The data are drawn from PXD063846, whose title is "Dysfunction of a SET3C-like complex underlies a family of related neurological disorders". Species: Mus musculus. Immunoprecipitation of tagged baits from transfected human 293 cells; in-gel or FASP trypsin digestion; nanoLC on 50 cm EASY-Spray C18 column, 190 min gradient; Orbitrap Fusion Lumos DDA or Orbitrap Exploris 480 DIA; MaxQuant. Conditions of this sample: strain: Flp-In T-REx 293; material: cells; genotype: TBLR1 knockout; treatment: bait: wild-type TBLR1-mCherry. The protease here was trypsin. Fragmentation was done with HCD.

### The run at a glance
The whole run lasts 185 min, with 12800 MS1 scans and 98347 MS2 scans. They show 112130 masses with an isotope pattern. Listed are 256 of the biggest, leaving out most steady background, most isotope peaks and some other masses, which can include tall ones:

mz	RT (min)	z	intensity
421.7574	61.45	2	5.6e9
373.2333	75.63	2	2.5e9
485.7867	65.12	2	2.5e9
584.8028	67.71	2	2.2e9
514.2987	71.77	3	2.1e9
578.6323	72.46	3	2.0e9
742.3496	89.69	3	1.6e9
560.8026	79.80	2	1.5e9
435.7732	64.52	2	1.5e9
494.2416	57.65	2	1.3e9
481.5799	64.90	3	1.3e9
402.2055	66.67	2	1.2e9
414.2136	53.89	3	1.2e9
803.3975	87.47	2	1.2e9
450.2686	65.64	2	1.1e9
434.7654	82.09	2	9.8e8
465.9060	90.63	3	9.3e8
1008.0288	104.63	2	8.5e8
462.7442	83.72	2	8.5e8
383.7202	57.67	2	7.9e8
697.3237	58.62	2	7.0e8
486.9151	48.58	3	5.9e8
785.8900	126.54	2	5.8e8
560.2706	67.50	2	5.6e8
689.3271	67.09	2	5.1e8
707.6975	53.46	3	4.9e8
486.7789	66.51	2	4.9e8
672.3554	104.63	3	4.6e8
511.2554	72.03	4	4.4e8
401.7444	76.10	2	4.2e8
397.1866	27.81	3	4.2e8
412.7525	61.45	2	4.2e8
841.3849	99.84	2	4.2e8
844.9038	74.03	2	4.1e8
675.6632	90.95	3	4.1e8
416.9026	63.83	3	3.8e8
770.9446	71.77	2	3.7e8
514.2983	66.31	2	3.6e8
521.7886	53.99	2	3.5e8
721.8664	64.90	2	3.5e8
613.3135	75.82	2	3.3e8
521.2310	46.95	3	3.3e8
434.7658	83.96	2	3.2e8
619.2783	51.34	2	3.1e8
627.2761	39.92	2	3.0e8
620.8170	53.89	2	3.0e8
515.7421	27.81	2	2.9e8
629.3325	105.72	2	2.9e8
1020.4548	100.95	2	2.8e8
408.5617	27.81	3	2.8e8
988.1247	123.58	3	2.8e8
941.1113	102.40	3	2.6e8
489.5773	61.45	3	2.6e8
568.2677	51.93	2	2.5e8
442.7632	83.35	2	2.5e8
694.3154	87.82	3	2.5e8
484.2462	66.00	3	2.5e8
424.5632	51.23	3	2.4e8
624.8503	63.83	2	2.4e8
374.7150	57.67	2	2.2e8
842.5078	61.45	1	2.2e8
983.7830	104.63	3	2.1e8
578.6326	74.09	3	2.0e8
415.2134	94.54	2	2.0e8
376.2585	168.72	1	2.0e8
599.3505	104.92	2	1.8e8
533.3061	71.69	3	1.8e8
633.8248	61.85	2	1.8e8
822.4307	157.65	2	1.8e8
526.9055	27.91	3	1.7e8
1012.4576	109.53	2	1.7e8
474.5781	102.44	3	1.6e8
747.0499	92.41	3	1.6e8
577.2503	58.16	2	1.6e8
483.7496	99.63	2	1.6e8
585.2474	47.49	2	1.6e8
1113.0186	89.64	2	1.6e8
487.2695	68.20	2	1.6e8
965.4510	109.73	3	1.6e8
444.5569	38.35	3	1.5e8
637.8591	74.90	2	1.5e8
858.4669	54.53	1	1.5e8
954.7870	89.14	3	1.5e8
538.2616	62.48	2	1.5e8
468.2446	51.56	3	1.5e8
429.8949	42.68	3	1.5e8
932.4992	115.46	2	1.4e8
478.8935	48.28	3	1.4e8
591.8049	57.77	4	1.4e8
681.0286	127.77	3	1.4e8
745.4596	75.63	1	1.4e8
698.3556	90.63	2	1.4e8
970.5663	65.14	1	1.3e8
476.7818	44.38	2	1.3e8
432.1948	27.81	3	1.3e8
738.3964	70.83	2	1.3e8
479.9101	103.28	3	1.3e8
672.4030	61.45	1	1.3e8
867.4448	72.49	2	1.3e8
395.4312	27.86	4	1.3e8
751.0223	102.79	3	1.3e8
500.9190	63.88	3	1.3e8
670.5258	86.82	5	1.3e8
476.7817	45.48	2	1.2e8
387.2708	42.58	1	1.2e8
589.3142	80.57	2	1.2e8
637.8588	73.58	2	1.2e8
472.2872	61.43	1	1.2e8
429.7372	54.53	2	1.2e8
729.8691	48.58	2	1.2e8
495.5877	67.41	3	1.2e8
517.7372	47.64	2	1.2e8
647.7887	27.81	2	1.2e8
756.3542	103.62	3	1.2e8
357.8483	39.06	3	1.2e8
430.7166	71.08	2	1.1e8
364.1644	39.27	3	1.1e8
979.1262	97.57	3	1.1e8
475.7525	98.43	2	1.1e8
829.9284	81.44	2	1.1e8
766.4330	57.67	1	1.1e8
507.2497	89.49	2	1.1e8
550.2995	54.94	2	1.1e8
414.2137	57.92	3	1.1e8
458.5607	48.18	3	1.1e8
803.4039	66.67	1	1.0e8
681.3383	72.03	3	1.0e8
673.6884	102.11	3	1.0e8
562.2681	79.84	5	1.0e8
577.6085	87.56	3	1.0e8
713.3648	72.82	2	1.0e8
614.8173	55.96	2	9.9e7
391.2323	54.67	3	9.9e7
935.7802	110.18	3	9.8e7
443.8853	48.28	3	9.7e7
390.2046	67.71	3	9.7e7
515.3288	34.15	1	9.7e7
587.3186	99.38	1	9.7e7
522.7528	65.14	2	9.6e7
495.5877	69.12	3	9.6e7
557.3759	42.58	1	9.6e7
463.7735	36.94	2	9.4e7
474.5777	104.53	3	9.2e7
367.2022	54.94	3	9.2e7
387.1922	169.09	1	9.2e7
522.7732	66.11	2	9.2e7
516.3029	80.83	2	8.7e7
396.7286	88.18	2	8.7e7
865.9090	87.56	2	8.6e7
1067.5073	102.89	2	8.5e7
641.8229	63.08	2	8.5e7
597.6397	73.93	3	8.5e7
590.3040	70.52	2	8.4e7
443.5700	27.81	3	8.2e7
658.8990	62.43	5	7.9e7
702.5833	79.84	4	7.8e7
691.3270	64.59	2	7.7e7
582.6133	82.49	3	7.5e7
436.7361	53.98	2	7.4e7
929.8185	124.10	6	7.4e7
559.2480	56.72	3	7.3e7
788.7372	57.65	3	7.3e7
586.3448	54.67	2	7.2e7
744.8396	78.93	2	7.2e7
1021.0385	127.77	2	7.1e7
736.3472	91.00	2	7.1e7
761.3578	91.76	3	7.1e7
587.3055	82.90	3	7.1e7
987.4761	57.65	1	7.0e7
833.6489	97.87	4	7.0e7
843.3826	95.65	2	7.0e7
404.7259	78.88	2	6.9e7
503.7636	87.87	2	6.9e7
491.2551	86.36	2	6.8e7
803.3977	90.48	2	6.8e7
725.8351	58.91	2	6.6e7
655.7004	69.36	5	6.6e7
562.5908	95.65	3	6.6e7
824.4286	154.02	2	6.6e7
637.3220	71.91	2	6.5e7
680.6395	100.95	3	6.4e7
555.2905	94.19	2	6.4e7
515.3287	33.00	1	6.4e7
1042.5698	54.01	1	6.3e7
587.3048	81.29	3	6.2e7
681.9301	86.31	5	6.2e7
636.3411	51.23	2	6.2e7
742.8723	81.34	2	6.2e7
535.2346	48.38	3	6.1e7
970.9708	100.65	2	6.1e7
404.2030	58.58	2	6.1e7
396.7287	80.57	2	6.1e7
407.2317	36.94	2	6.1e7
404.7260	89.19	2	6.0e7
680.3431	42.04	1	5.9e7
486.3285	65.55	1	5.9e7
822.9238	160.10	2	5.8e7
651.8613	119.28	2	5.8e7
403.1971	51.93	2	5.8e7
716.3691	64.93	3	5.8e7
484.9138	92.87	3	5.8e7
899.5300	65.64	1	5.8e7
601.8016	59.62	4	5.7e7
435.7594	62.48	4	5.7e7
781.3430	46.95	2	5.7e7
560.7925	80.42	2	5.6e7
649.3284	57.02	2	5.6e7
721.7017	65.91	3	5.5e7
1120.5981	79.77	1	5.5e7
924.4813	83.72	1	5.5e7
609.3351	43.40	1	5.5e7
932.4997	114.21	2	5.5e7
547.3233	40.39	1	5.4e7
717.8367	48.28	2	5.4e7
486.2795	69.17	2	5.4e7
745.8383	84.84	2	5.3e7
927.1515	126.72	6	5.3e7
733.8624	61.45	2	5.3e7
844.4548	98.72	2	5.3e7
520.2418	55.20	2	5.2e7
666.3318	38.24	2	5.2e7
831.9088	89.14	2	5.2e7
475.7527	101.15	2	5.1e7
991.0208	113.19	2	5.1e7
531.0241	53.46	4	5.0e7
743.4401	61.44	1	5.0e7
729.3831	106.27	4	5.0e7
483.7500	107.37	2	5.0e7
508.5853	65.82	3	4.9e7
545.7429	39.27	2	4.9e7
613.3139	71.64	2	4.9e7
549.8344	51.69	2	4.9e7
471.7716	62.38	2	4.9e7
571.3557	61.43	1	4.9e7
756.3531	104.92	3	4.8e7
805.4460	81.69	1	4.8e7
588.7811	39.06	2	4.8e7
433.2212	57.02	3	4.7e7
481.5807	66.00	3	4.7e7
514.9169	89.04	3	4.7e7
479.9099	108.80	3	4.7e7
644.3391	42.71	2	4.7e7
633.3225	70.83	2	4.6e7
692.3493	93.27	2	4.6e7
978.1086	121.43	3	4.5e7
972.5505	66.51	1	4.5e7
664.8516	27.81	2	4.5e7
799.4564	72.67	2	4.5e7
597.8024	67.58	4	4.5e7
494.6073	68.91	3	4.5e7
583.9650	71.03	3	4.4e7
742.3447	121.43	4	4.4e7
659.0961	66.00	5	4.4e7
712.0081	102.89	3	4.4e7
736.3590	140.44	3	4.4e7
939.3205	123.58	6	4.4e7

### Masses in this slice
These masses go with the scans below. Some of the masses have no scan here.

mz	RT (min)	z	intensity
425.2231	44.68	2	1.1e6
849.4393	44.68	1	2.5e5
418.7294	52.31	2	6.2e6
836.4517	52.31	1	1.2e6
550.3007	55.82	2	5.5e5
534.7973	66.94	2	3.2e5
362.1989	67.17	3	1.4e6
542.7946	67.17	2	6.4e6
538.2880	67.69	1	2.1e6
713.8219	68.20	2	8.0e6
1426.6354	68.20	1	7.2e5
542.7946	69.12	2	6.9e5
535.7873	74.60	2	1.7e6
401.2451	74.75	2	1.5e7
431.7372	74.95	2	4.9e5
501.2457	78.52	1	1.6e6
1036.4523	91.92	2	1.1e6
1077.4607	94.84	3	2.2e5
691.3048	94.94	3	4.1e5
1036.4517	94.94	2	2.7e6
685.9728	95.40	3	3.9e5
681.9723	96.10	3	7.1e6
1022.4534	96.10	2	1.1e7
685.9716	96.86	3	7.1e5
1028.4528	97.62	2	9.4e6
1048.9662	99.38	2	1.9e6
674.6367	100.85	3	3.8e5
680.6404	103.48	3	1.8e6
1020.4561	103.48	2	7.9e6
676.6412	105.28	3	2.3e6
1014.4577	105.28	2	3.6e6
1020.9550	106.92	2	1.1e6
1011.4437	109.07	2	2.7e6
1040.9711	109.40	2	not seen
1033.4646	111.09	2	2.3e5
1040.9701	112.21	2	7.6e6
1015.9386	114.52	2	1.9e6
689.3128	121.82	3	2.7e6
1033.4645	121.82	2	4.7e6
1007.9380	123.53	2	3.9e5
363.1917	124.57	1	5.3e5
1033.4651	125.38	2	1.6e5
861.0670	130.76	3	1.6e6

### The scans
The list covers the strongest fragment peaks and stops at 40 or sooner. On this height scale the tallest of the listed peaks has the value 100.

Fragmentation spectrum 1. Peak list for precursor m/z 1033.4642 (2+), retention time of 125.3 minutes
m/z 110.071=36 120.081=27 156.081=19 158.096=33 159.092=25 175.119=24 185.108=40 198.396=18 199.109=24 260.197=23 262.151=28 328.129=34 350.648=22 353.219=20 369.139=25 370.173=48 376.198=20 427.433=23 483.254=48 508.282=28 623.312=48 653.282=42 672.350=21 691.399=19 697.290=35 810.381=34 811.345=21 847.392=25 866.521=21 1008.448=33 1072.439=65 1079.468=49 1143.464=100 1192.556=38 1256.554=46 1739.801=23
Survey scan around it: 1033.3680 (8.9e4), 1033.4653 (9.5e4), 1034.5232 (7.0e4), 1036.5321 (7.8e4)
Leading candidate: [Delta:H(2)C(2)]-WDPTGNLLASC[Carbamidomethyl]SDDM[Oxidation]TLK
Est. probability: 40%
Fragment annotation: y2 260.197, y4 508.282, y5 623.312, y9 1072.439, y10 1143.464, y11 1256.554, b2 328.129, b6 697.290, b7 810.381, y10-CH4SO 1079.468, y11-CH4SO 1192.556, a1 185.108, int PT 199.109, int PTGN 370.173, imm W 159.092

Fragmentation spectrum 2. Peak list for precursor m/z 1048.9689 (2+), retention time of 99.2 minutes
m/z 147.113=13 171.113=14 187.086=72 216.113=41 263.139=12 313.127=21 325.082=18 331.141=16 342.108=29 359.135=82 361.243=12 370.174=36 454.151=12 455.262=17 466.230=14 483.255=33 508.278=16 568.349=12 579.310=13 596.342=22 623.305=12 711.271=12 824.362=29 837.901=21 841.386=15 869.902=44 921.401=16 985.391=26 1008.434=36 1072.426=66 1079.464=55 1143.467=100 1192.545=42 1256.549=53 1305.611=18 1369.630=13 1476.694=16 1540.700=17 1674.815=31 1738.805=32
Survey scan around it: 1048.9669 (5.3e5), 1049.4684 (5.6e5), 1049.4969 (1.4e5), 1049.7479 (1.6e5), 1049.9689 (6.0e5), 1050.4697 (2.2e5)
Leading candidate: WD[Carbamidomethyl]PTGNLLASC[Carbamidomethyl]SDDM[Oxidation]TLK
Est. probability: 65%
Alternative assignments: [Carbamidomethyl]-WDPTGNLLASC[Carbamidomethyl]SDDM[Oxidation]TLK, 10%
Localization is not certain.
Fragment annotation under the best match: y1 147.113, y3 361.243, y4 508.278, y5 623.305, y8 985.391, y9 1072.426, y10 1143.467, y11 1256.549, y12 1369.630, y14 1540.700, y16 1738.805, y16 2+ 869.902, b2 359.135, b7 841.386, y8-CH4SO 921.401, y9-CH4SO 1008.434, y10-CH4SO 1079.464, y11-CH4SO 1192.545, y14-CH4SO 1476.694, y16-CH4SO 2+ 837.901, b6-NH3 711.271, b7-NH3 824.362, a2 331.141, int PTGN 370.174, int PTGNL 483.255, int PTGNLL 596.342

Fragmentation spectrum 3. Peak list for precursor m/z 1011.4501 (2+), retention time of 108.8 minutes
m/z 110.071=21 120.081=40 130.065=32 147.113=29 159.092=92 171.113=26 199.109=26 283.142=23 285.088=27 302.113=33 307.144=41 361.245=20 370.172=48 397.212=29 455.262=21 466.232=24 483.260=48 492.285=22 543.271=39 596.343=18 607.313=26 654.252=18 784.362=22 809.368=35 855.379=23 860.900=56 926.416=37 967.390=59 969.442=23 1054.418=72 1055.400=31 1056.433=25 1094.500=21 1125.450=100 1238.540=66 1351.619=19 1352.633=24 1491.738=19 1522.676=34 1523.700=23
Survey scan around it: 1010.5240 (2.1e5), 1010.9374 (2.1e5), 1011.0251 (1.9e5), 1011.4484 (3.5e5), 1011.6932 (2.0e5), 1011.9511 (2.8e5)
Leading candidate: WDPTGNLLASC[Carbamidomethyl]SD[Dehydrated]DM[Oxidation]TLK
Est. probability: 35%
Alternative assignments: WDPTGNLLASC[Carbamidomethyl]SDD[Dehydrated]M[Oxidation]TLK, 35%; WDPTGNLLASC[Carbamidomethyl]S[Dehydrated]DDM[Oxidation]TLK, 20%
Localization is not certain.
Fragment annotation under the best match: y1 147.113, y3 361.245, y8 967.390, y9 1054.418, y10 1125.450, y11 1238.540, y12 1351.619, y14 1522.676, y16 2+ 860.900, b2 302.113, b7 784.362, b6-NH3 654.252, int PT-CO 171.113, int PT 199.109, int PTGN 370.172, int PTGNL 483.260, int PTGNLL 596.343, imm W 159.092, y12 M+1 1352.633

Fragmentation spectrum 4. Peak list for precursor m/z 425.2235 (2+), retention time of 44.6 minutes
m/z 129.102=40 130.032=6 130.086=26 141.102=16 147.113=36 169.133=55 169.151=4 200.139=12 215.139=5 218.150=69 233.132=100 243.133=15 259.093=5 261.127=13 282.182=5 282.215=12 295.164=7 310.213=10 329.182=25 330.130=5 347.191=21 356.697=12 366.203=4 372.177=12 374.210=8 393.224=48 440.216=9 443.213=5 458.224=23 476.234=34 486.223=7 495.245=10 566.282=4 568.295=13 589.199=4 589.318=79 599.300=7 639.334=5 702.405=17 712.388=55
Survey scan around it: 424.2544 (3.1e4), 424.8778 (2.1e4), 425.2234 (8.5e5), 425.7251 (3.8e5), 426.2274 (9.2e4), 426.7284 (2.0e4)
Leading candidate: M[Oxidation]IIEEAK
Est. probability: 99%
Fragment annotation: y1 147.113, y2 218.150, y3 347.191, y4 476.234, y5 589.318, y5 2+ 295.164, y6 702.405, b2 261.127, b3 374.210, y1-H2O 129.102, y1-NH3 130.086, y2-H2O 200.139, y3-H2O 329.182, y4-H2O 458.224, b3-CH4SO 310.213, b5-CH4SO 568.295, b6-CH4SO 639.334, a2 233.132, prec-CH4SO 2+ 393.224, int IE-CO 215.139, int IE 243.133, int EE 259.093, int EEA 330.130, int IEE 372.177, int IEEA 443.213

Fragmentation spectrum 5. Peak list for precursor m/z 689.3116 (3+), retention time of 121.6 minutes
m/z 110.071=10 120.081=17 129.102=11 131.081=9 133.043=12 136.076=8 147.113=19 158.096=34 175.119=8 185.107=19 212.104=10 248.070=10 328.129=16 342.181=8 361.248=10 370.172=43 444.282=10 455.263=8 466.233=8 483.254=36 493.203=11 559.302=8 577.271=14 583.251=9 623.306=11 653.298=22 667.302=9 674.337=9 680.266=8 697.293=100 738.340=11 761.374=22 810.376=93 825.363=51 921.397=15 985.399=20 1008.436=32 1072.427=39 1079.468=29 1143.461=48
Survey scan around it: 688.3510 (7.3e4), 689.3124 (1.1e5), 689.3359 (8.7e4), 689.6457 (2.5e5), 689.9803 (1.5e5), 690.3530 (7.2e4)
Leading candidate: [Delta:H(2)C(2)]-WDPTGNLLASC[Carbamidomethyl]SDDM[Oxidation]TLK
Est. probability: 85%
Fragment annotation: y1 147.113, y3 361.248, y5 623.306, y6 738.340, y7 825.363, y8 985.399, y8 2+ 493.203, y9 1072.427, y10 1143.461, b2 328.129, b5 583.251, b6 697.293, b7 810.376, y1-H2O 129.102, y4-CH4SO 444.282, y6-CH4SO 674.337, y8-CH4SO 921.397, y9-CH4SO 1008.436, y10-CH4SO 1079.468, b6-NH3 680.266, a1 185.107, int SC[Carbamidomethyl] 248.070, int PTGN 370.172, int PTGNL 483.254, imm C(cam) 133.043

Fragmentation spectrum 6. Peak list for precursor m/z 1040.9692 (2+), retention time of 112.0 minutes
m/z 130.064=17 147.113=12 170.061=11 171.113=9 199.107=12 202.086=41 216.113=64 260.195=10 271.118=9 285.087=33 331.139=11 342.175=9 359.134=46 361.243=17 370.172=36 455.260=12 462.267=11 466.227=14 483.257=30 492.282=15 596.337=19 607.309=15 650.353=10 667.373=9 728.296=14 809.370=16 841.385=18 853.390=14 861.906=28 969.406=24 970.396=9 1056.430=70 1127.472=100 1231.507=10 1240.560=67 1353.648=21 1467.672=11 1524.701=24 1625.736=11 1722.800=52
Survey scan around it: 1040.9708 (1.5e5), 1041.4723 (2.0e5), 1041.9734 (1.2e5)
Leading candidate: [Carbamidomethyl]-WDPTGNLLASC[Carbamidomethyl]SDDMTLK
Est. probability: 65%
Alternative assignments: WD[Carbamidomethyl]PTGNLLASC[Carbamidomethyl]SDDMTLK, 10%
Localization is not certain.
Fragment annotation under the best match: y1 147.113, y2 260.195, y3 361.243, y4 492.282, y5 607.309, y7 809.370, y8 969.406, y9 1056.430, y10 1127.472, y11 1240.560, y12 1353.648, y13 1467.672, y14 1524.701, y15 1625.736, y16 1722.800, y16 2+ 861.906, b2 359.134, b6 728.296, b7 841.385, y16-NH3 2+ 853.390, a1 216.113, a2 331.139, int PT-CO 171.113, int PT 199.107, int PTGN 370.172, int PTGNL 483.257, int PTGNLL 596.337

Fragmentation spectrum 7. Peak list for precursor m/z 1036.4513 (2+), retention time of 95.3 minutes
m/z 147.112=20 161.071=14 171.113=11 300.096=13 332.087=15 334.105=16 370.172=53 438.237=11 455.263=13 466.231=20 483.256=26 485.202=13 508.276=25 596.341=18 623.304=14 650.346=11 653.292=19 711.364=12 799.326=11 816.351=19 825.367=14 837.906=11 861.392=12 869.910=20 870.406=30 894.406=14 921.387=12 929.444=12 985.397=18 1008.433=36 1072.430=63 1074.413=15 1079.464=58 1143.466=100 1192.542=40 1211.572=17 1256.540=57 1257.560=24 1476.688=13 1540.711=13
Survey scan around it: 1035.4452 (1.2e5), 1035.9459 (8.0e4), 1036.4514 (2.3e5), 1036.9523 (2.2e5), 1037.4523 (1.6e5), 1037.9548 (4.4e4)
Compared with scan 5, this peptide measures about 5.98 Da heavier. Shared peaks include that scan's y1, y5, y7, y8, y9 and y10. Shifted by that mass: that scan's b2 to 334.105, b7 to 816.351.
Leading candidate: W[Dioxidation]DPTGNLLASC[Carbamidomethyl]SDDM[Oxidation]TLK
Est. probability: 90%
Fragment annotation: y1 147.112, y4 508.276, y5 623.304, y7 825.367, y8 985.397, y9 1072.430, y10 1143.466, y11 1256.540, y14 1540.711, y16 2+ 869.910, b2 334.105, b7 816.351, b8 929.444, y9-CH4SO 1008.433, y10-CH4SO 1079.464, y16-CH4SO 2+ 837.906, y16-NH3 2+ 861.392, b7-NH3 799.326, int PTGN 370.172, int PTGNL 483.256, int PTGNLL 596.341, y16 2+ M+1 870.406

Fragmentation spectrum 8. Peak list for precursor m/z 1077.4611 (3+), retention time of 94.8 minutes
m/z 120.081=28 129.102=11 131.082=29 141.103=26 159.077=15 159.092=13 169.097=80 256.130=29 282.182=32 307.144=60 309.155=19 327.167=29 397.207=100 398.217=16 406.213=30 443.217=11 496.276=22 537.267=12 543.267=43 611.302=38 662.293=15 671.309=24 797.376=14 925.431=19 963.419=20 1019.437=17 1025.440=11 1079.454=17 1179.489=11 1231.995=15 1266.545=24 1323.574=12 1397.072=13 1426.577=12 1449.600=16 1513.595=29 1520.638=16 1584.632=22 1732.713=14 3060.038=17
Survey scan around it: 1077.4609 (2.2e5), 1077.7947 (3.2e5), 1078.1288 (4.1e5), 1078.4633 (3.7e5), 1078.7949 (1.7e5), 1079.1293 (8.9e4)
Leading candidate: SAPALDVDWQSNNTFASC[Carbamidomethyl]STDM[Oxidation]C[Carbamidomethyl]IHVC[Carbamidomethyl]K
Est. probability: 90%
Fragment annotation: y2 307.144, y3 406.213, y4 543.267, y7 963.419, y9 1179.489, y10 1266.545, y11 1426.577, y12 1513.595, y13 1584.632, b2 159.077, b3 256.130, b4 327.167, y1-H2O 129.102, y12-CH4SO 1449.600, y13-CH4SO 1520.638, b4-H2O 309.155, b6-H2O 537.267, a2 131.082, int AP-CO 141.103, int AP 169.097, int PAL 282.182, int PALD 397.207, int LDVD 443.217, int PALDV 496.276, int PALDVD 611.302, imm F 120.081, imm W 159.092

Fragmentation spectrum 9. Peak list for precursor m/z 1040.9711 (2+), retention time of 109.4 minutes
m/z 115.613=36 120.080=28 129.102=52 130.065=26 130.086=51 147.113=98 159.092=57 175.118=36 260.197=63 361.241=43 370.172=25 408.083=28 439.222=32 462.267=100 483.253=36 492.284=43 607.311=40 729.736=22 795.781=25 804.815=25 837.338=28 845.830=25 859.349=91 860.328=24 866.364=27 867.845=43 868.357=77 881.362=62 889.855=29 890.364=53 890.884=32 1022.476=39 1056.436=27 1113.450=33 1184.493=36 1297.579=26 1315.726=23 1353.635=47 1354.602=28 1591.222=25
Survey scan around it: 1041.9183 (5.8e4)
Leading candidate: WDPTGNLLASC[Carbamidomethyl]SD[Carbamidomethyl]DMTLK
Est. probability: 35%
Fragment annotation: y1 147.113, y2 260.197, y3 361.241, y4 492.284, y5 607.311, y9 1113.450, y10 1184.493, y11 1297.579, y1-H2O 129.102, y1-NH3 130.086, int PTGN 370.172, int PTGNL 483.253, imm W 159.092

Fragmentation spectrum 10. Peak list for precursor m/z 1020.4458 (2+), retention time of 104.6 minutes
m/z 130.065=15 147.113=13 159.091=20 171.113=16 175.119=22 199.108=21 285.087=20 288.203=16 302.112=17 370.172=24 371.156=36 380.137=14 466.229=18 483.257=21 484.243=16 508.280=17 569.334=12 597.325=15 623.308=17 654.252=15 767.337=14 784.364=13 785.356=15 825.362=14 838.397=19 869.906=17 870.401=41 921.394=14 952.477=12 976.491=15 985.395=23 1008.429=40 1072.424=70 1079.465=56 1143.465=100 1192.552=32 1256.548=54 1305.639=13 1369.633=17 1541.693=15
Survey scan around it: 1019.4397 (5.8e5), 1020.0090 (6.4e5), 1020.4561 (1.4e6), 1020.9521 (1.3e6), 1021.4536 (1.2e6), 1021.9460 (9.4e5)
Against scan 5, this peptide measures about 26.04 Da lighter. Recurring here: that scan's y1, y5, y7, y8, y9 and y10.
Leading candidate: WDPTGNLLASC[Carbamidomethyl]SDDM[Oxidation]TLK
Est. probability: 90%
Fragment annotation: y1 147.113, y4 508.280, y5 623.308, y7 825.362, y8 985.395, y9 1072.424, y10 1143.465, y11 1256.548, y12 1369.633, y16 2+ 869.906, b2 302.112, b7 784.364, y8-CH4SO 921.394, y9-CH4SO 1008.429, y10-CH4SO 1079.465, y11-CH4SO 1192.552, y12-CH4SO 1305.639, b6-NH3 654.252, b7-NH3 767.337, int PT-CO 171.113, int PT 199.108, int PTGN 370.172, int DPTG 371.156, int PTGNL 483.257, imm W 159.091

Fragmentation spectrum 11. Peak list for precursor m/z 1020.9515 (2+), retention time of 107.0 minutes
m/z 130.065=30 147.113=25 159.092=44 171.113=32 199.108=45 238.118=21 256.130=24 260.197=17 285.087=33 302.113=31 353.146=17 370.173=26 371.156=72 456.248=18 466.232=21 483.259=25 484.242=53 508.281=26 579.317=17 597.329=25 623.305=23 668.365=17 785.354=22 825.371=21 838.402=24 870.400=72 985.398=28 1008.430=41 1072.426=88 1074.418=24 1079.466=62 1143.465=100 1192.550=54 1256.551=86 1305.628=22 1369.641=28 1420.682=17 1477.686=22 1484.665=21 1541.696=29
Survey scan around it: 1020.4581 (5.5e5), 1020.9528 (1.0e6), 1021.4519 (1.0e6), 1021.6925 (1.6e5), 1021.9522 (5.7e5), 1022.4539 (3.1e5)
Against scan 10, the neutral mass is about 1.01 Da heavier. Shared peaks include scan 10's y4, y5, y7, y8, y9, y10, y11 and y12. Shifted by that mass, divided by the ion's charge: scan 10's y16 2+ to 870.400.
Leading candidate: WDPTGN[Deamidated]LLASC[Carbamidomethyl]SDDM[Oxidation]TLK
Est. probability: 99%
Fragment annotation: y1 147.113, y2 260.197, y4 508.281, y5 623.305, y7 825.371, y8 985.398, y9 1072.426, y10 1143.465, y11 1256.551, y12 1369.641, y13 1484.665, y14 1541.696, y16 2+ 870.400, b2 302.113, b7 785.354, y9-CH4SO 1008.430, y10-CH4SO 1079.466, y11-CH4SO 1192.550, y14-CH4SO 1477.686, y16-CH4SO 2+ 838.402, int PT-CO 171.113, int PT 199.108, int PTG-H2O 238.118, int PTG 256.130, int DPTG 371.156, int PTGN[Deamidated]L 484.242, int PTGN[Deamidated]LL 597.329, imm W 159.092

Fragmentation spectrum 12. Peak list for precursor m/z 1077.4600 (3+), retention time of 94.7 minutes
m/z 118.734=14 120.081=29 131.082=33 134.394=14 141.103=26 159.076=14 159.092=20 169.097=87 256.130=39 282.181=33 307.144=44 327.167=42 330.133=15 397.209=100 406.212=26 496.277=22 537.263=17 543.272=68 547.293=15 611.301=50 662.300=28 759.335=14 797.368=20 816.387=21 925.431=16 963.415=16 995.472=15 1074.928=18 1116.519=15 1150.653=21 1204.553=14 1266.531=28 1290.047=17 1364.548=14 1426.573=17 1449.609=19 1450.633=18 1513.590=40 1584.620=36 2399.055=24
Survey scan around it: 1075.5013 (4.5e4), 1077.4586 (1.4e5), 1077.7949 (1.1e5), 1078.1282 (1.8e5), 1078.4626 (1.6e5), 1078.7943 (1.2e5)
The same precursor as scan 8 and at about the same time. Recurring here: that scan's y2, y3, y4, y7, y10, y11, y12 and y13.
Leading candidate: SAPALDVDWQSNNTFASC[Carbamidomethyl]STDM[Oxidation]C[Carbamidomethyl]IHVC[Carbamidomethyl]K
Est. probability: 90%
Fragment annotation: y2 307.144, y3 406.212, y4 543.272, y6 816.387, y7 963.415, y10 1266.531, y11 1426.573, y12 1513.590, y13 1584.620, b2 159.076, b3 256.130, b4 327.167, b6-H2O 537.263, a2 131.082, int AP-CO 141.103, int AP 169.097, int PAL 282.181, int PALD 397.209, int PALDV 496.277, int PALDVD 611.301, imm F 120.081, imm W 159.092

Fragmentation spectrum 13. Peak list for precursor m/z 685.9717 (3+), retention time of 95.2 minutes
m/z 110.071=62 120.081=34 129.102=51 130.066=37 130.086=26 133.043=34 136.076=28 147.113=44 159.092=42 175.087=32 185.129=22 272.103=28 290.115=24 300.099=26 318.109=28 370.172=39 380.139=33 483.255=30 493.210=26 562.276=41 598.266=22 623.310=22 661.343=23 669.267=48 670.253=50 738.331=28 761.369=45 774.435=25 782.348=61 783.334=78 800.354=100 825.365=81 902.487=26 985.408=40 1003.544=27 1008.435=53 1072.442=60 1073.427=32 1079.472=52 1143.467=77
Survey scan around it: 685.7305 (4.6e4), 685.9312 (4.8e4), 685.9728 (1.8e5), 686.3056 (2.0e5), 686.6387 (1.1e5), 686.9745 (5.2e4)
Relative to scan 10, this peptide measures about 16.02 Da heavier. Shared peaks include that scan's y1, y5, y7, y8, y9 and y10.
Leading candidate: W[Oxidation]DPTGNLLASC[Carbamidomethyl]SDDM[Oxidation]TLK
Est. probability: 75%
Fragment annotation: y1 147.113, y5 623.310, y6 738.331, y7 825.365, y8 985.408, y8 2+ 493.210, y9 1072.442, y10 1143.467, b2 318.109, b7 800.354, y1-H2O 129.102, y1-NH3 130.086, y7-CH4SO 761.369, y9-CH4SO 1008.435, y10-CH4SO 1079.472, b2-H2O 300.099, b6-H2O 669.267, b6-NH3 670.253, b7-H2O 782.348, b7-NH3 783.334, a1 175.087, a2 290.115, int LA 185.129, int PTGN 370.172, int PTGNL 483.255, imm C(cam) 133.043, imm W 159.092

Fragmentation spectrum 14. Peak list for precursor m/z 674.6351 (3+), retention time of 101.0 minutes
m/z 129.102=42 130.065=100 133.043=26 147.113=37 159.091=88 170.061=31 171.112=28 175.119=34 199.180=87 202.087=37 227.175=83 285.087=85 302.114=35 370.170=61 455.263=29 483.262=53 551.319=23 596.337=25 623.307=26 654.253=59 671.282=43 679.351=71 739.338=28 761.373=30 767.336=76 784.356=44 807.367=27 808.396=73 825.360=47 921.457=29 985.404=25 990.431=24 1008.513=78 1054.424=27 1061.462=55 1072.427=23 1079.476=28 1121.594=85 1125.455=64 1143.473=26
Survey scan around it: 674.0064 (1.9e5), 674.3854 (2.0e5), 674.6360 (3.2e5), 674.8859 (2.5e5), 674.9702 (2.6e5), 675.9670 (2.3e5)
Leading candidate: unidentified

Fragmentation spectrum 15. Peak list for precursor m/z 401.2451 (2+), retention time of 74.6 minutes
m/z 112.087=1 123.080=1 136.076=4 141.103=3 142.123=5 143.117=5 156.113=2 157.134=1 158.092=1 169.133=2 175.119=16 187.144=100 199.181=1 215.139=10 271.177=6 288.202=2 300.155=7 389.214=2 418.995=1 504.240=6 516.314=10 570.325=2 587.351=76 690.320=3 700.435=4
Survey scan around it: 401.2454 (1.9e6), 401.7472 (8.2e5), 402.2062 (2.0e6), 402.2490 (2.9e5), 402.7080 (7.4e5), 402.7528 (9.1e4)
Leading candidate: TIADIIR
Est. probability: 80%
Fragment annotation: y1 175.119, y2 288.202, y4 516.314, y5 587.351, y6 700.435, b2 215.139, y1-NH3 158.092, y2-NH3 271.177, y5-NH3 570.325, a2 187.144, int IAD 300.155, imm R-NH3 112.087

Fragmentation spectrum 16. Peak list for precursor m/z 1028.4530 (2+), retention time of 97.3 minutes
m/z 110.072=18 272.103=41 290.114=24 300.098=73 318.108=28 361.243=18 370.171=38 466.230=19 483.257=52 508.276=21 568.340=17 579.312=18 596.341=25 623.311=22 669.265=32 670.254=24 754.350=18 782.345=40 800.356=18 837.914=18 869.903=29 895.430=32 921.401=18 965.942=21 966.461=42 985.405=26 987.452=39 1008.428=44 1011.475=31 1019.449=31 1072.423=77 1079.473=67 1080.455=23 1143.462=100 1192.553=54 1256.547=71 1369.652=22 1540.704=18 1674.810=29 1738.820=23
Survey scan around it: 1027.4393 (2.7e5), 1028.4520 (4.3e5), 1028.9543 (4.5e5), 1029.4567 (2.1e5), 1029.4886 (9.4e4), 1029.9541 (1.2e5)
Relative to scan 10, the neutral mass is about 16.01 Da heavier. Shared peaks include that scan's y4, y5, y8, y9, y10, y11, y12 and y16 2+.
Leading candidate: W[Oxidation]DPTGNLLASC[Carbamidomethyl]SDDM[Oxidation]TLK
Est. probability: 75%
Fragment annotation: y3 361.243, y4 508.276, y5 623.311, y8 985.405, y9 1072.423, y10 1143.462, y11 1256.547, y12 1369.652, y14 1540.704, y16 1738.820, y16 2+ 869.903, b2 318.108, b7 800.356, y8-CH4SO 921.401, y9-CH4SO 1008.428, y10-CH4SO 1079.473, y11-CH4SO 1192.553, b2-H2O 300.098, b6-H2O 669.265, b6-NH3 670.254, b7-H2O 782.345, b8-H2O 895.430, b9-H2O 966.461, a2 290.114, prec-H2O 2+ 1019.449, int PTGN 370.171, int PTGNL 483.257, int PTGNLL 596.341

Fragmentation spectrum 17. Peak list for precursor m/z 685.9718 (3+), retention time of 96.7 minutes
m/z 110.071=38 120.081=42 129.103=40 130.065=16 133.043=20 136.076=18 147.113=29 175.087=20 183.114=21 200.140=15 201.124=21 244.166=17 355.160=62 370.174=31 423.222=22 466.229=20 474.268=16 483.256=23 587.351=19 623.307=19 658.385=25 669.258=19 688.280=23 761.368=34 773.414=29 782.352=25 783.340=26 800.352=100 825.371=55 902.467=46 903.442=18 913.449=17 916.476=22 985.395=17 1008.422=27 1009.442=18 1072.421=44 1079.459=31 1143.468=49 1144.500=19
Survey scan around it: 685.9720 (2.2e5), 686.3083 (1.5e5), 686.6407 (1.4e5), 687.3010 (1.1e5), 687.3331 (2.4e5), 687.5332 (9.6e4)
Leading candidate: W[Oxidation]DPTGNLLASC[Carbamidomethyl]SDDM[Oxidation]TLK
Est. probability: 35%
Fragment annotation: y1 147.113, y5 623.307, y7 825.371, y8 985.395, y9 1072.421, y10 1143.468, b7 800.352, b8 913.449, y1-H2O 129.103, y7-CH4SO 761.368, b6-H2O 669.258, b7-H2O 782.352, b7-NH3 783.340, a1 175.087, int PTGN 370.174, int PTGNL 483.256, imm C(cam) 133.043

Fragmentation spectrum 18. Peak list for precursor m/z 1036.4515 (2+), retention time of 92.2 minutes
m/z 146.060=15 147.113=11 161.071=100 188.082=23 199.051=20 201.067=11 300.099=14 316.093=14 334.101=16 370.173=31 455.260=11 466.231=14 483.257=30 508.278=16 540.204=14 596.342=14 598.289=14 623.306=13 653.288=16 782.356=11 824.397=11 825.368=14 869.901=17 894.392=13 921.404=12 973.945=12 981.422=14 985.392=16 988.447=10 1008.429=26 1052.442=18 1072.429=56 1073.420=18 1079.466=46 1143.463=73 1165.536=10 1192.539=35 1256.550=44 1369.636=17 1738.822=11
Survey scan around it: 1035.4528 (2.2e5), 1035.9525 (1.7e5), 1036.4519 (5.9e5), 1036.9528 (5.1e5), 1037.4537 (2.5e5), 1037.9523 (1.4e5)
Same precursor as scan 7, but 3 min earlier. Shared peaks include that scan's y4, y5, y7, y8, y9, y10, y11 and y16 2+.
Leading candidate: W[Dioxidation]DPTGNLLASC[Carbamidomethyl]SDDM[Oxidation]TLK
Est. probability: 90%
Fragment annotation: y1 147.113, y4 508.278, y5 623.306, y7 825.368, y8 985.392, y9 1072.429, y10 1143.463, y11 1256.550, y12 1369.636, y16 2+ 869.901, b2 334.101, y9-CH4SO 1008.429, y10-CH4SO 1079.466, b2-H2O 316.093, int PTGN 370.173, int PTGNL 483.257, int PTGNLL 596.342

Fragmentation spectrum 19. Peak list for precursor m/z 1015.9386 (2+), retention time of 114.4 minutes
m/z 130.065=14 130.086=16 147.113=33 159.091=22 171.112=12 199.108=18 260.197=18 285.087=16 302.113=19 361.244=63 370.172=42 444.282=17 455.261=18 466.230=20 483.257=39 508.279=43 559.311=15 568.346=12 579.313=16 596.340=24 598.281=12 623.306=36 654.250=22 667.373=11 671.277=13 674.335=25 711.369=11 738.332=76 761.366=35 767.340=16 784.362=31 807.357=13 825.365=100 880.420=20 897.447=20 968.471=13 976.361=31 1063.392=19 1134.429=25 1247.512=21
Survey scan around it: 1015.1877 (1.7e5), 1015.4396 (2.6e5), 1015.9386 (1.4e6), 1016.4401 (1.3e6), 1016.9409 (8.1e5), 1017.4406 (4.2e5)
Relative to scan 10, this peptide measures about 9.01 Da lighter. Recurring here: scan 10's b2, b7, y1, y4, y5 and y7. Moved by the same mass: that scan's y8 to 976.361, y9 to 1063.392, y10 to 1134.429, y11 to 1247.512.
Leading candidate: WDPTGNLLASC[Trioxidation]SDDM[Oxidation]TLK
Est. probability: 90%
Fragment annotation: y1 147.113, y2 260.197, y3 361.244, y4 508.279, y5 623.306, y6 738.332, y7 825.365, y8 976.361, y9 1063.392, y10 1134.429, y11 1247.512, b2 302.113, b6 671.277, b7 784.362, b8 897.447, y1-NH3 130.086, y4-CH4SO 444.282, y5-CH4SO 559.311, y6-CH4SO 674.335, y7-CH4SO 761.366, y7-H2O 807.357, b6-NH3 654.250, b7-NH3 767.340, b8-NH3 880.420, int PT-CO 171.112, int PT 199.108, int PTGN 370.172, int PTGNL 483.257, int PTGNLL 596.340, imm W 159.091

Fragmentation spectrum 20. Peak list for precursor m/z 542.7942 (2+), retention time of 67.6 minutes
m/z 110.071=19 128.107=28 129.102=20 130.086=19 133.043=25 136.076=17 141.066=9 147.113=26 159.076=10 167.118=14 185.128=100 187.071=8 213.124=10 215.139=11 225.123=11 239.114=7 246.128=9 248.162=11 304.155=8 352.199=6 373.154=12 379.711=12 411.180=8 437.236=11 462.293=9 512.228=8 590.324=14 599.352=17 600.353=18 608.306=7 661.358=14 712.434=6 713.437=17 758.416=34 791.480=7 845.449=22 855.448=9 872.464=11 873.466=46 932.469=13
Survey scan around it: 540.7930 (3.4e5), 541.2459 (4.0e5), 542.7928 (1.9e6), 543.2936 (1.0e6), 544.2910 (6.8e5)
Leading candidate: [Acetyl]-GIC[Carbamidomethyl]IHTLTK
Est. probability: 85%
Fragment annotation: y1 147.113, y2 248.162, y4 462.293, y5 599.352, y6 712.434, y7 872.464, b2 213.124, b3 373.154, y1-H2O 129.102, y1-NH3 130.086, y7-NH3 855.448, a2 185.128, int IHT 352.199, int C[Carbamidomethyl]IH 411.180, int C[Carbamidomethyl]IHT 512.228, imm H 110.071, imm C(cam) 133.043

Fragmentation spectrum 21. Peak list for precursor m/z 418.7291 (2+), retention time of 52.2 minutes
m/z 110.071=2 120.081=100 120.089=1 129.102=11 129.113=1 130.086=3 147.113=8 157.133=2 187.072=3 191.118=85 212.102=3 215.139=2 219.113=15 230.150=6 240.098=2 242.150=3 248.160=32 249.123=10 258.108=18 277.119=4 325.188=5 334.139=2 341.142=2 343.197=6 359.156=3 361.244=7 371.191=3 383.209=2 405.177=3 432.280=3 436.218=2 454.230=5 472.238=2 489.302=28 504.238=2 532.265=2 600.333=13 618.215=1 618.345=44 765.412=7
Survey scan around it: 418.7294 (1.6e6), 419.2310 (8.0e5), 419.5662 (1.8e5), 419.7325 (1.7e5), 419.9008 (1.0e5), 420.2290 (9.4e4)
Leading candidate: AFEGAITK
Est. probability: 99%
Fragment annotation: y1 147.113, y2 248.160, y3 361.244, y4 432.280, y5 489.302, y6 618.345, y7 765.412, y7 2+ 383.209, b2 219.113, b4 405.177, y1-H2O 129.102, y1-NH3 130.086, y2-H2O 230.150, y6-H2O 600.333, a2 191.118, int EG 187.072, int IT 215.139, int EGA-H2O 240.098, int GAI 242.150, int FE-CO 249.123, int EGA 258.108, int FE 277.119, int FEG 334.139, int GAIT 343.197, int EGAI 371.191, imm F 120.081

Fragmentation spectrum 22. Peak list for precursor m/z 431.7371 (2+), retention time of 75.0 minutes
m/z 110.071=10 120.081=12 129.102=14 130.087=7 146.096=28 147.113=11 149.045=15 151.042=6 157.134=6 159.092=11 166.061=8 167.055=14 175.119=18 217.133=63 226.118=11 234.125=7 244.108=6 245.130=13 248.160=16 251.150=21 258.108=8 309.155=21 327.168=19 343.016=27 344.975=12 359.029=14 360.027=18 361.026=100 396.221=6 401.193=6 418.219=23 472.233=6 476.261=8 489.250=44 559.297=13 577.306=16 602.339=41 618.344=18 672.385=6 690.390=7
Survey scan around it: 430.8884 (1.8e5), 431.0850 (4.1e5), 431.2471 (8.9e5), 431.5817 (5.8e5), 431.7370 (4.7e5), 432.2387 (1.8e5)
Leading candidate: [Delta:H(2)C(2)]-AFEGAITK
Est. probability: 35%
Fragment annotation: y1 147.113, y2 248.160, y6 618.344, b2 245.130, y1-H2O 129.102, y1-NH3 130.087, a2 217.133, imm F 120.081

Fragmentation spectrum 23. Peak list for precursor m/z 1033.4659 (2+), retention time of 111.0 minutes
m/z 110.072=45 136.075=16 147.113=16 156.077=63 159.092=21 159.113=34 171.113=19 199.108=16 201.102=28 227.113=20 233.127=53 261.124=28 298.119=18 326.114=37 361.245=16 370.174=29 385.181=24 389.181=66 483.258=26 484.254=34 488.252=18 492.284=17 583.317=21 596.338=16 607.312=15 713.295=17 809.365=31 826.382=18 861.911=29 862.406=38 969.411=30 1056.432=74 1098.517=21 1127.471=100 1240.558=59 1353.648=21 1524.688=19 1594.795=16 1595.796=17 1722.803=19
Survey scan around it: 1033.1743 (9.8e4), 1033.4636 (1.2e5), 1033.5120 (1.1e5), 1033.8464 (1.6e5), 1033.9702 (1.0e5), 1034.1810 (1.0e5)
Leading candidate: [Acetyl]-WDPTGNLLASC[Carbamidomethyl]SDDMTLK
Est. probability: 80%
Fragment annotation: y1 147.113, y3 361.245, y4 492.284, y5 607.312, y7 809.365, y8 969.411, y9 1056.432, y10 1127.471, y11 1240.558, y12 1353.648, y14 1524.688, y16 1722.803, y16 2+ 861.911, b6 713.295, b7 826.382, b2-H2O 326.114, a1 201.102, int PT-CO 171.113, int PT 199.108, int PTGN 370.174, int PTGNL 483.258, int PTGNLL 596.338, imm W 159.092, y16 2+ M+1 862.406

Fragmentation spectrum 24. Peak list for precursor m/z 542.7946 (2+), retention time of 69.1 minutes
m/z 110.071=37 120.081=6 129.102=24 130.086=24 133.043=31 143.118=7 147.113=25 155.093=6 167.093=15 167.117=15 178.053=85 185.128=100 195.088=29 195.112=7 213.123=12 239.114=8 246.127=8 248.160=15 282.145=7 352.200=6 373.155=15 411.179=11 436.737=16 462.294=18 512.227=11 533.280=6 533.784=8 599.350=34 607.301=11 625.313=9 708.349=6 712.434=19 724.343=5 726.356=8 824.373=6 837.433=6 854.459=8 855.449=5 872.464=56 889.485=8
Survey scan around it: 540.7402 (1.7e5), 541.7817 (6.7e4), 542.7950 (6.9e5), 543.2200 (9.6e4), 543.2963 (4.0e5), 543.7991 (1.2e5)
Same precursor as scan 20, but 2 min later. The peaks in common include that scan's b2, b3, y1, y2, y4, y5, y6 and y7.
Leading candidate: [Acetyl]-GIC[Carbamidomethyl]IHTLTK
Est. probability: 80%
Fragment annotation: y1 147.113, y2 248.160, y4 462.294, y5 599.350, y6 712.434, y7 872.464, y7 2+ 436.737, b2 213.123, b3 373.155, b6 724.343, b7 837.433, y1-H2O 129.102, y1-NH3 130.086, y7-H2O 854.459, b2-H2O 195.112, a2 185.128, prec-H2O 2+ 533.784, int HT 239.114, int IHT 352.200, int C[Carbamidomethyl]IH 411.179, int C[Carbamidomethyl]IHT 512.227, imm H 110.071, imm C(cam) 133.043

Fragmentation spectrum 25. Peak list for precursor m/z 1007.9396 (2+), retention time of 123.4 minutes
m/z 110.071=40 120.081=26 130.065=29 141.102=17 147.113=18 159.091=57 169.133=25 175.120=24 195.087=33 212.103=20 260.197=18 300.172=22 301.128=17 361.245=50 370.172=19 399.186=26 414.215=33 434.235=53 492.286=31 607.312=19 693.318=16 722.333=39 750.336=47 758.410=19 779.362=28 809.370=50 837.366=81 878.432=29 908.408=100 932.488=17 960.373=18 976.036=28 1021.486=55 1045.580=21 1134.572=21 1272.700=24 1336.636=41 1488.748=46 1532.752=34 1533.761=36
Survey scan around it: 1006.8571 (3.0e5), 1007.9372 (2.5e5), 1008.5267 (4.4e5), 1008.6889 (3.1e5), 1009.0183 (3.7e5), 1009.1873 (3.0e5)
Leading candidate: WDPTGNLLASC[Trioxidation]SDDMTLK
Est. probability: 40%
Fragment annotation: y1 147.113, y2 260.197, y3 361.245, y4 492.286, y5 607.312, y6 722.333, y7 809.370, y8 960.373, int PTGN 370.172, imm W 159.091

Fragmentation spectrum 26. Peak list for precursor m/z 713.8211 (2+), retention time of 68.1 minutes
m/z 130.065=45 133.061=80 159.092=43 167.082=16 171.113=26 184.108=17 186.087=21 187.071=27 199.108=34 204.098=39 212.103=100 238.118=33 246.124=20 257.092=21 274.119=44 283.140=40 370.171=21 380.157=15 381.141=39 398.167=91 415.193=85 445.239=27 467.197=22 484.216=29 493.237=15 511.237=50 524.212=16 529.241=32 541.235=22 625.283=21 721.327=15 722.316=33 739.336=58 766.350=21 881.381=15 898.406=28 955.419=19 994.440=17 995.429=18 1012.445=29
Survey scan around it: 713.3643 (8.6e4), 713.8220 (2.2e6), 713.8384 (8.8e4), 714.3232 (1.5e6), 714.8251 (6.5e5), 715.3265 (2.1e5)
Leading candidate: WSPTGPGTNNPNAN
Est. probability: 99%
Fragment annotation: y1 133.061, y2 204.098, y4 415.193, y10 955.419, b2 274.119, b5 529.241, b9 898.406, b10 1012.445, y2-H2O 186.087, y2-NH3 187.071, y4-NH3 398.167, b8-H2O 766.350, b9-NH3 881.381, b10-H2O 994.440, b10-NH3 995.429, a2 246.124, int PT-CO 171.113, int NP-CO 184.108, int PT 199.108, int NP 212.103, int PNA 283.140, int PGTN 370.171, int PGTNN 484.216, imm W 159.092

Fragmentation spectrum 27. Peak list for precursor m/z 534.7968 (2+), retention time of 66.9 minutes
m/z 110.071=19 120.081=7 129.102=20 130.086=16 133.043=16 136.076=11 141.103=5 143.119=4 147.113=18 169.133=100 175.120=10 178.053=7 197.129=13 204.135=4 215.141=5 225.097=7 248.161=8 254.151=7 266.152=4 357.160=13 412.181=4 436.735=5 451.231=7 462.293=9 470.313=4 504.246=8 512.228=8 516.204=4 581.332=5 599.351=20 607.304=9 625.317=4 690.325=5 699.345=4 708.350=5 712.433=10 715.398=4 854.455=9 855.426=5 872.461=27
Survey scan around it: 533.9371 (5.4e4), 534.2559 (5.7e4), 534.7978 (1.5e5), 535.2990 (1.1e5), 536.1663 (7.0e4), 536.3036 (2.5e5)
Relative to scan 20, the neutral mass is about 15.99 Da lighter. Recurring here: that scan's y1, y2, y4, y5, y6 and y7. Shifted by that mass: scan 20's b2 to 197.129, b3 to 357.160.
Leading candidate: [Delta:H(2)C(2)]-GIC[Carbamidomethyl]IHTLTK
Est. probability: 85%
Fragment annotation: y1 147.113, y2 248.161, y4 462.293, y5 599.351, y6 712.433, y7 872.461, y7 2+ 436.735, b2 197.129, b3 357.160, b5 607.304, b6 708.350, y1-H2O 129.102, y1-NH3 130.086, y5-H2O 581.332, y7-H2O 854.455, y7-NH3 855.426, a2 169.133, int TL 215.141, int C[Carbamidomethyl]IHT 512.228, imm H 110.071, imm C(cam) 133.043

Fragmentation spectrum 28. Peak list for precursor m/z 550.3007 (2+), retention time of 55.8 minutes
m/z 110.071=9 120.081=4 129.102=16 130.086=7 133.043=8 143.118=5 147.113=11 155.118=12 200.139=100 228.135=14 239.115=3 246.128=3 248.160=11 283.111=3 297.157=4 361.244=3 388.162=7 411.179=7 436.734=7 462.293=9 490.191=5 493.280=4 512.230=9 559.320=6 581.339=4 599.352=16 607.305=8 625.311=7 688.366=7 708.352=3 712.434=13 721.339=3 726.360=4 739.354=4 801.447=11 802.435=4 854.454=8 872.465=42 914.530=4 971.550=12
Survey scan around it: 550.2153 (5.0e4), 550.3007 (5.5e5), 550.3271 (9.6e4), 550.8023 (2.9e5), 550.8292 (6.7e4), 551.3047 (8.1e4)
Relative to scan 20, the neutral mass is about 15.01 Da heavier. Shared peaks include that scan's y1, y2, y4, y5, y6 and y7. Shifted by that mass: that scan's b2 to 228.135, b3 to 388.162.
Leading candidate: [Carbamidomethyl]-GIC[Carbamidomethyl]IHTLTK
Est. probability: 85%
Fragment annotation: y1 147.113, y2 248.160, y3 361.244, y4 462.293, y5 599.352, y6 712.434, y7 872.465, y7 2+ 436.734, y8 2+ 493.280, b2 228.135, b3 388.162, b6 739.354, y1-H2O 129.102, y1-NH3 130.086, y5-H2O 581.339, y7-H2O 854.454, b6-H2O 721.339, a2 200.139, int HT 239.115, int C[Carbamidomethyl]IH 411.179, int C[Carbamidomethyl]IHT 512.230, imm H 110.071, imm C(cam) 133.043

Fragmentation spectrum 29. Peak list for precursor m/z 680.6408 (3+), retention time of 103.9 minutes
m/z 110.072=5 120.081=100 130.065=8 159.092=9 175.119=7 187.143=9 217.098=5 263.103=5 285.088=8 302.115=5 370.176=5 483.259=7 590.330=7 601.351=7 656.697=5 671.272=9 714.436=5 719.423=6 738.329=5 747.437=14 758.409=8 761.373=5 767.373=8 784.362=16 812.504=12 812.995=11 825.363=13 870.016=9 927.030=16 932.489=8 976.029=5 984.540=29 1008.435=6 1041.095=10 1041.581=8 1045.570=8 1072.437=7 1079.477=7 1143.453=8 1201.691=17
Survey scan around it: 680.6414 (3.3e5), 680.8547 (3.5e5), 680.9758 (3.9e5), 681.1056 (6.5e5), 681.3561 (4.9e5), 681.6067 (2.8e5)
The same neutral mass as scan 10, in a different charge state. Shared peaks include that scan's b2, b7, y7, y9 and y10.
Leading candidate: WDPTGNLLASC[Carbamidomethyl]SDDM[Oxidation]TLK
Est. probability: 90%
Fragment annotation: y6 738.329, y7 825.363, y9 1072.437, y10 1143.453, b2 302.115, b6 671.272, b7 784.362, imm W 159.092

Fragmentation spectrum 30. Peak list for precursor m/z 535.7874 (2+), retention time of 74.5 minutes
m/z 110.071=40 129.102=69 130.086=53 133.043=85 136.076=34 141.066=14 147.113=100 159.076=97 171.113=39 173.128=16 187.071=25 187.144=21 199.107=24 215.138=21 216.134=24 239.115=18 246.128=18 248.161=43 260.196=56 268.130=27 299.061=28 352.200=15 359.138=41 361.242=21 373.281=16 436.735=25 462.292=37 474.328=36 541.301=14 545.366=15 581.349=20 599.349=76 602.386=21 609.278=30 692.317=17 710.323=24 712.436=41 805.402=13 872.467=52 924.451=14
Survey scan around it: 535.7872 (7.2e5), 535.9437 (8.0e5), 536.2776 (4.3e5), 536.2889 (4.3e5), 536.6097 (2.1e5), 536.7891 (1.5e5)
Relative to scan 28, the neutral mass is about 29.03 Da lighter. The peaks in common include scan 28's y1, y2, y3, y4, y5, y6, y7 and y7 2+. Shifted by that mass: that scan's b2 to 199.107, b3 to 359.138, b6 to 710.323.
Leading candidate: [Formyl]-GIC[Carbamidomethyl]IHTLTK
Est. probability: 85%
Fragment annotation: y1 147.113, y2 248.161, y3 361.242, y4 462.292, y5 599.349, y6 712.436, y7 872.467, y7 2+ 436.735, b2 199.107, b3 359.138, b5 609.278, b6 710.323, b8 924.451, y1-H2O 129.102, y1-NH3 130.086, b6-H2O 692.317, b7-H2O 805.402, a2 171.113, int TL-CO 187.144, int TL 215.138, int HT 239.115, int IHT 352.200, imm H 110.071, imm C(cam) 133.043

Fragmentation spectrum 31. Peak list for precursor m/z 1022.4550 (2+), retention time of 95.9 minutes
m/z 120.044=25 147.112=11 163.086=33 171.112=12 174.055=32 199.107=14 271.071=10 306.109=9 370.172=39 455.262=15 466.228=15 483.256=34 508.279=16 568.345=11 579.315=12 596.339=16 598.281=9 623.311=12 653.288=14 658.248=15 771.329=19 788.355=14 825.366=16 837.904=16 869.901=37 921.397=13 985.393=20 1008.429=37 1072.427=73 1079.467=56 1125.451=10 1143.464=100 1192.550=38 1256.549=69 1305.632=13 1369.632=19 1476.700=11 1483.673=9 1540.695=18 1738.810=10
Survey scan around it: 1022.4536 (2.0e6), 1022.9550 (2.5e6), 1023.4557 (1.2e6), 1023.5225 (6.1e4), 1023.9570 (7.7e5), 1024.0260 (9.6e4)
Against scan 29, this peptide measures about 3.99 Da heavier. Shared peaks include that scan's y7, y9 and y10. Moved by the same mass: that scan's b2 to 306.109, b7 to 788.355.
Leading candidate: W[Trp->Kynurenin]DPTGNLLASC[Carbamidomethyl]SDDM[Oxidation]TLK
Est. probability: 90%
Fragment annotation: y1 147.112, y4 508.279, y5 623.311, y7 825.366, y8 985.393, y9 1072.427, y10 1143.464, y11 1256.549, y12 1369.632, y13 1483.673, y14 1540.695, y16 1738.810, y16 2+ 869.901, b2 306.109, b7 788.355, y8-CH4SO 921.397, y9-CH4SO 1008.429, y10-CH4SO 1079.467, y10-H2O 1125.451, y11-CH4SO 1192.550, y12-CH4SO 1305.632, y14-CH4SO 1476.700, y16-CH4SO 2+ 837.904, b6-NH3 658.248, b7-NH3 771.329, a1 163.086, int PT-CO 171.112, int PT 199.107, int PTGN 370.172, int PTGNL 483.256, int PTGNLL 596.339

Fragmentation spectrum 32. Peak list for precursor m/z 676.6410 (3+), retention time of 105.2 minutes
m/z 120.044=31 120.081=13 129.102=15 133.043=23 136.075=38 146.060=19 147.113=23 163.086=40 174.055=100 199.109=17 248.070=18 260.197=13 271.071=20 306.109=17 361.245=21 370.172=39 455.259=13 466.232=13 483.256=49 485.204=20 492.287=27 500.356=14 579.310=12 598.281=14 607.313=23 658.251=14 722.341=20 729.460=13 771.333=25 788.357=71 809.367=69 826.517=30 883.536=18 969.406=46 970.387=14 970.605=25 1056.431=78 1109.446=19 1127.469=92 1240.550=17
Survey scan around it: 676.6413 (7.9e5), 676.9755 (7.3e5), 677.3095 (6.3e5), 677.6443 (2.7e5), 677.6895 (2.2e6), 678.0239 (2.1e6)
Against scan 31, this peptide measures about 15.99 Da lighter. The peaks in common include scan 31's b2, b7 and y1. Shifted by that mass: scan 31's y4 to 492.287, y5 to 607.313, y7 to 809.367, y8 to 969.406, y9 to 1056.431.
Leading candidate: W[Trp->Kynurenin]DPTGNLLASC[Carbamidomethyl]SDDMTLK
Est. probability: 90%
Fragment annotation: y1 147.113, y2 260.197, y3 361.245, y4 492.287, y5 607.313, y6 722.341, y7 809.367, y8 969.406, y8 2+ 485.204, y9 1056.431, y10 1127.469, y11 1240.550, b2 306.109, b7 788.357, y1-H2O 129.102, y10-H2O 1109.446, b6-NH3 658.251, b7-NH3 771.333, a1 163.086, int PT 199.109, int SC[Carbamidomethyl] 248.070, int PTGN 370.172, int PTGNL 483.256, imm C(cam) 133.043

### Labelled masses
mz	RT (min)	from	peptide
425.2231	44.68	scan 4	M[Oxidation]IIEEAK
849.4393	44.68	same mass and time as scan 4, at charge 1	M[Oxidation]IIEEAK
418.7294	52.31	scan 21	AFEGAITK
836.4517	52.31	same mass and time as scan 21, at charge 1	AFEGAITK
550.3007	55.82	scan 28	[Carbamidomethyl]-GIC[Carbamidomethyl]IHTLTK
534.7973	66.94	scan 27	[Delta:H(2)C(2)]-GIC[Carbamidomethyl]IHTLTK
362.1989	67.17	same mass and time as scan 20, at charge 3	[Acetyl]-GIC[Carbamidomethyl]IHTLTK
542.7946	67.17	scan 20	[Acetyl]-GIC[Carbamidomethyl]IHTLTK
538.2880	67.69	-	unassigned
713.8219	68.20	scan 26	WSPTGPGTNNPNAN
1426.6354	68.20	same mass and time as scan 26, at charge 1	WSPTGPGTNNPNAN
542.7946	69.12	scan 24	[Acetyl]-GIC[Carbamidomethyl]IHTLTK (uncertain)
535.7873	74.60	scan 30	[Formyl]-GIC[Carbamidomethyl]IHTLTK
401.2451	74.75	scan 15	TIADIIR (uncertain)
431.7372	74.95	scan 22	[Delta:H(2)C(2)]-AFEGAITK (only a guess)
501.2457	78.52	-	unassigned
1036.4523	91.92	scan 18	W[Dioxidation]DPTGNLLASC[Carbamidomethyl]SDDM[Oxidation]TLK
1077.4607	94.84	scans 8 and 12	SAPALDVDWQSNNTFASC[Carbamidomethyl]STDM[Oxidation]C[Carbamidomethyl]IHVC[Carbamidomethyl]K
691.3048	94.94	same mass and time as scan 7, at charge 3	W[Dioxidation]DPTGNLLASC[Carbamidomethyl]SDDM[Oxidation]TLK
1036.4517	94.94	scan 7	W[Dioxidation]DPTGNLLASC[Carbamidomethyl]SDDM[Oxidation]TLK
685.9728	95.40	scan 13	W[Oxidation]DPTGNLLASC[Carbamidomethyl]SDDM[Oxidation]TLK (uncertain)
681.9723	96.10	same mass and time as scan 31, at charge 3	W[Trp->Kynurenin]DPTGNLLASC[Carbamidomethyl]SDDM[Oxidation]TLK
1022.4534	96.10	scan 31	W[Trp->Kynurenin]DPTGNLLASC[Carbamidomethyl]SDDM[Oxidation]TLK
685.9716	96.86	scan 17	W[Oxidation]DPTGNLLASC[Carbamidomethyl]SDDM[Oxidation]TLK (only a guess)
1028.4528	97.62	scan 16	W[Oxidation]DPTGNLLASC[Carbamidomethyl]SDDM[Oxidation]TLK (uncertain)
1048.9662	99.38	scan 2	WD[Carbamidomethyl]PTGNLLASC[Carbamidomethyl]SDDM[Oxidation]TLK (uncertain)
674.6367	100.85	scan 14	unassigned
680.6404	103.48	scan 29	WDPTGNLLASC[Carbamidomethyl]SDDM[Oxidation]TLK
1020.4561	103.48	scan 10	WDPTGNLLASC[Carbamidomethyl]SDDM[Oxidation]TLK
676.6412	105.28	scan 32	W[Trp->Kynurenin]DPTGNLLASC[Carbamidomethyl]SDDMTLK
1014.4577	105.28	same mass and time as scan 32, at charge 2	W[Trp->Kynurenin]DPTGNLLASC[Carbamidomethyl]SDDMTLK
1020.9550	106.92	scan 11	WDPTGN[Deamidated]LLASC[Carbamidomethyl]SDDM[Oxidation]TLK
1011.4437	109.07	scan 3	WDPTGNLLASC[Carbamidomethyl]SD[Dehydrated]DM[Oxidation]TLK (site uncertain)
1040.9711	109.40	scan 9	WDPTGNLLASC[Carbamidomethyl]SD[Carbamidomethyl]DMTLK (only a guess)
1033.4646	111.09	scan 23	[Acetyl]-WDPTGNLLASC[Carbamidomethyl]SDDMTLK (uncertain)
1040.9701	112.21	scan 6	[Carbamidomethyl]-WDPTGNLLASC[Carbamidomethyl]SDDMTLK (uncertain)
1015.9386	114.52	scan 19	WDPTGNLLASC[Trioxidation]SDDM[Oxidation]TLK
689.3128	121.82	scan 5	[Delta:H(2)C(2)]-WDPTGNLLASC[Carbamidomethyl]SDDM[Oxidation]TLK
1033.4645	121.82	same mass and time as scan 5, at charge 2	[Delta:H(2)C(2)]-WDPTGNLLASC[Carbamidomethyl]SDDM[Oxidation]TLK
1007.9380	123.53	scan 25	WDPTGNLLASC[Trioxidation]SDDMTLK (only a guess)
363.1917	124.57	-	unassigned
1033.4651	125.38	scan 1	[Delta:H(2)C(2)]-WDPTGNLLASC[Carbamidomethyl]SDDM[Oxidation]TLK (only a guess)
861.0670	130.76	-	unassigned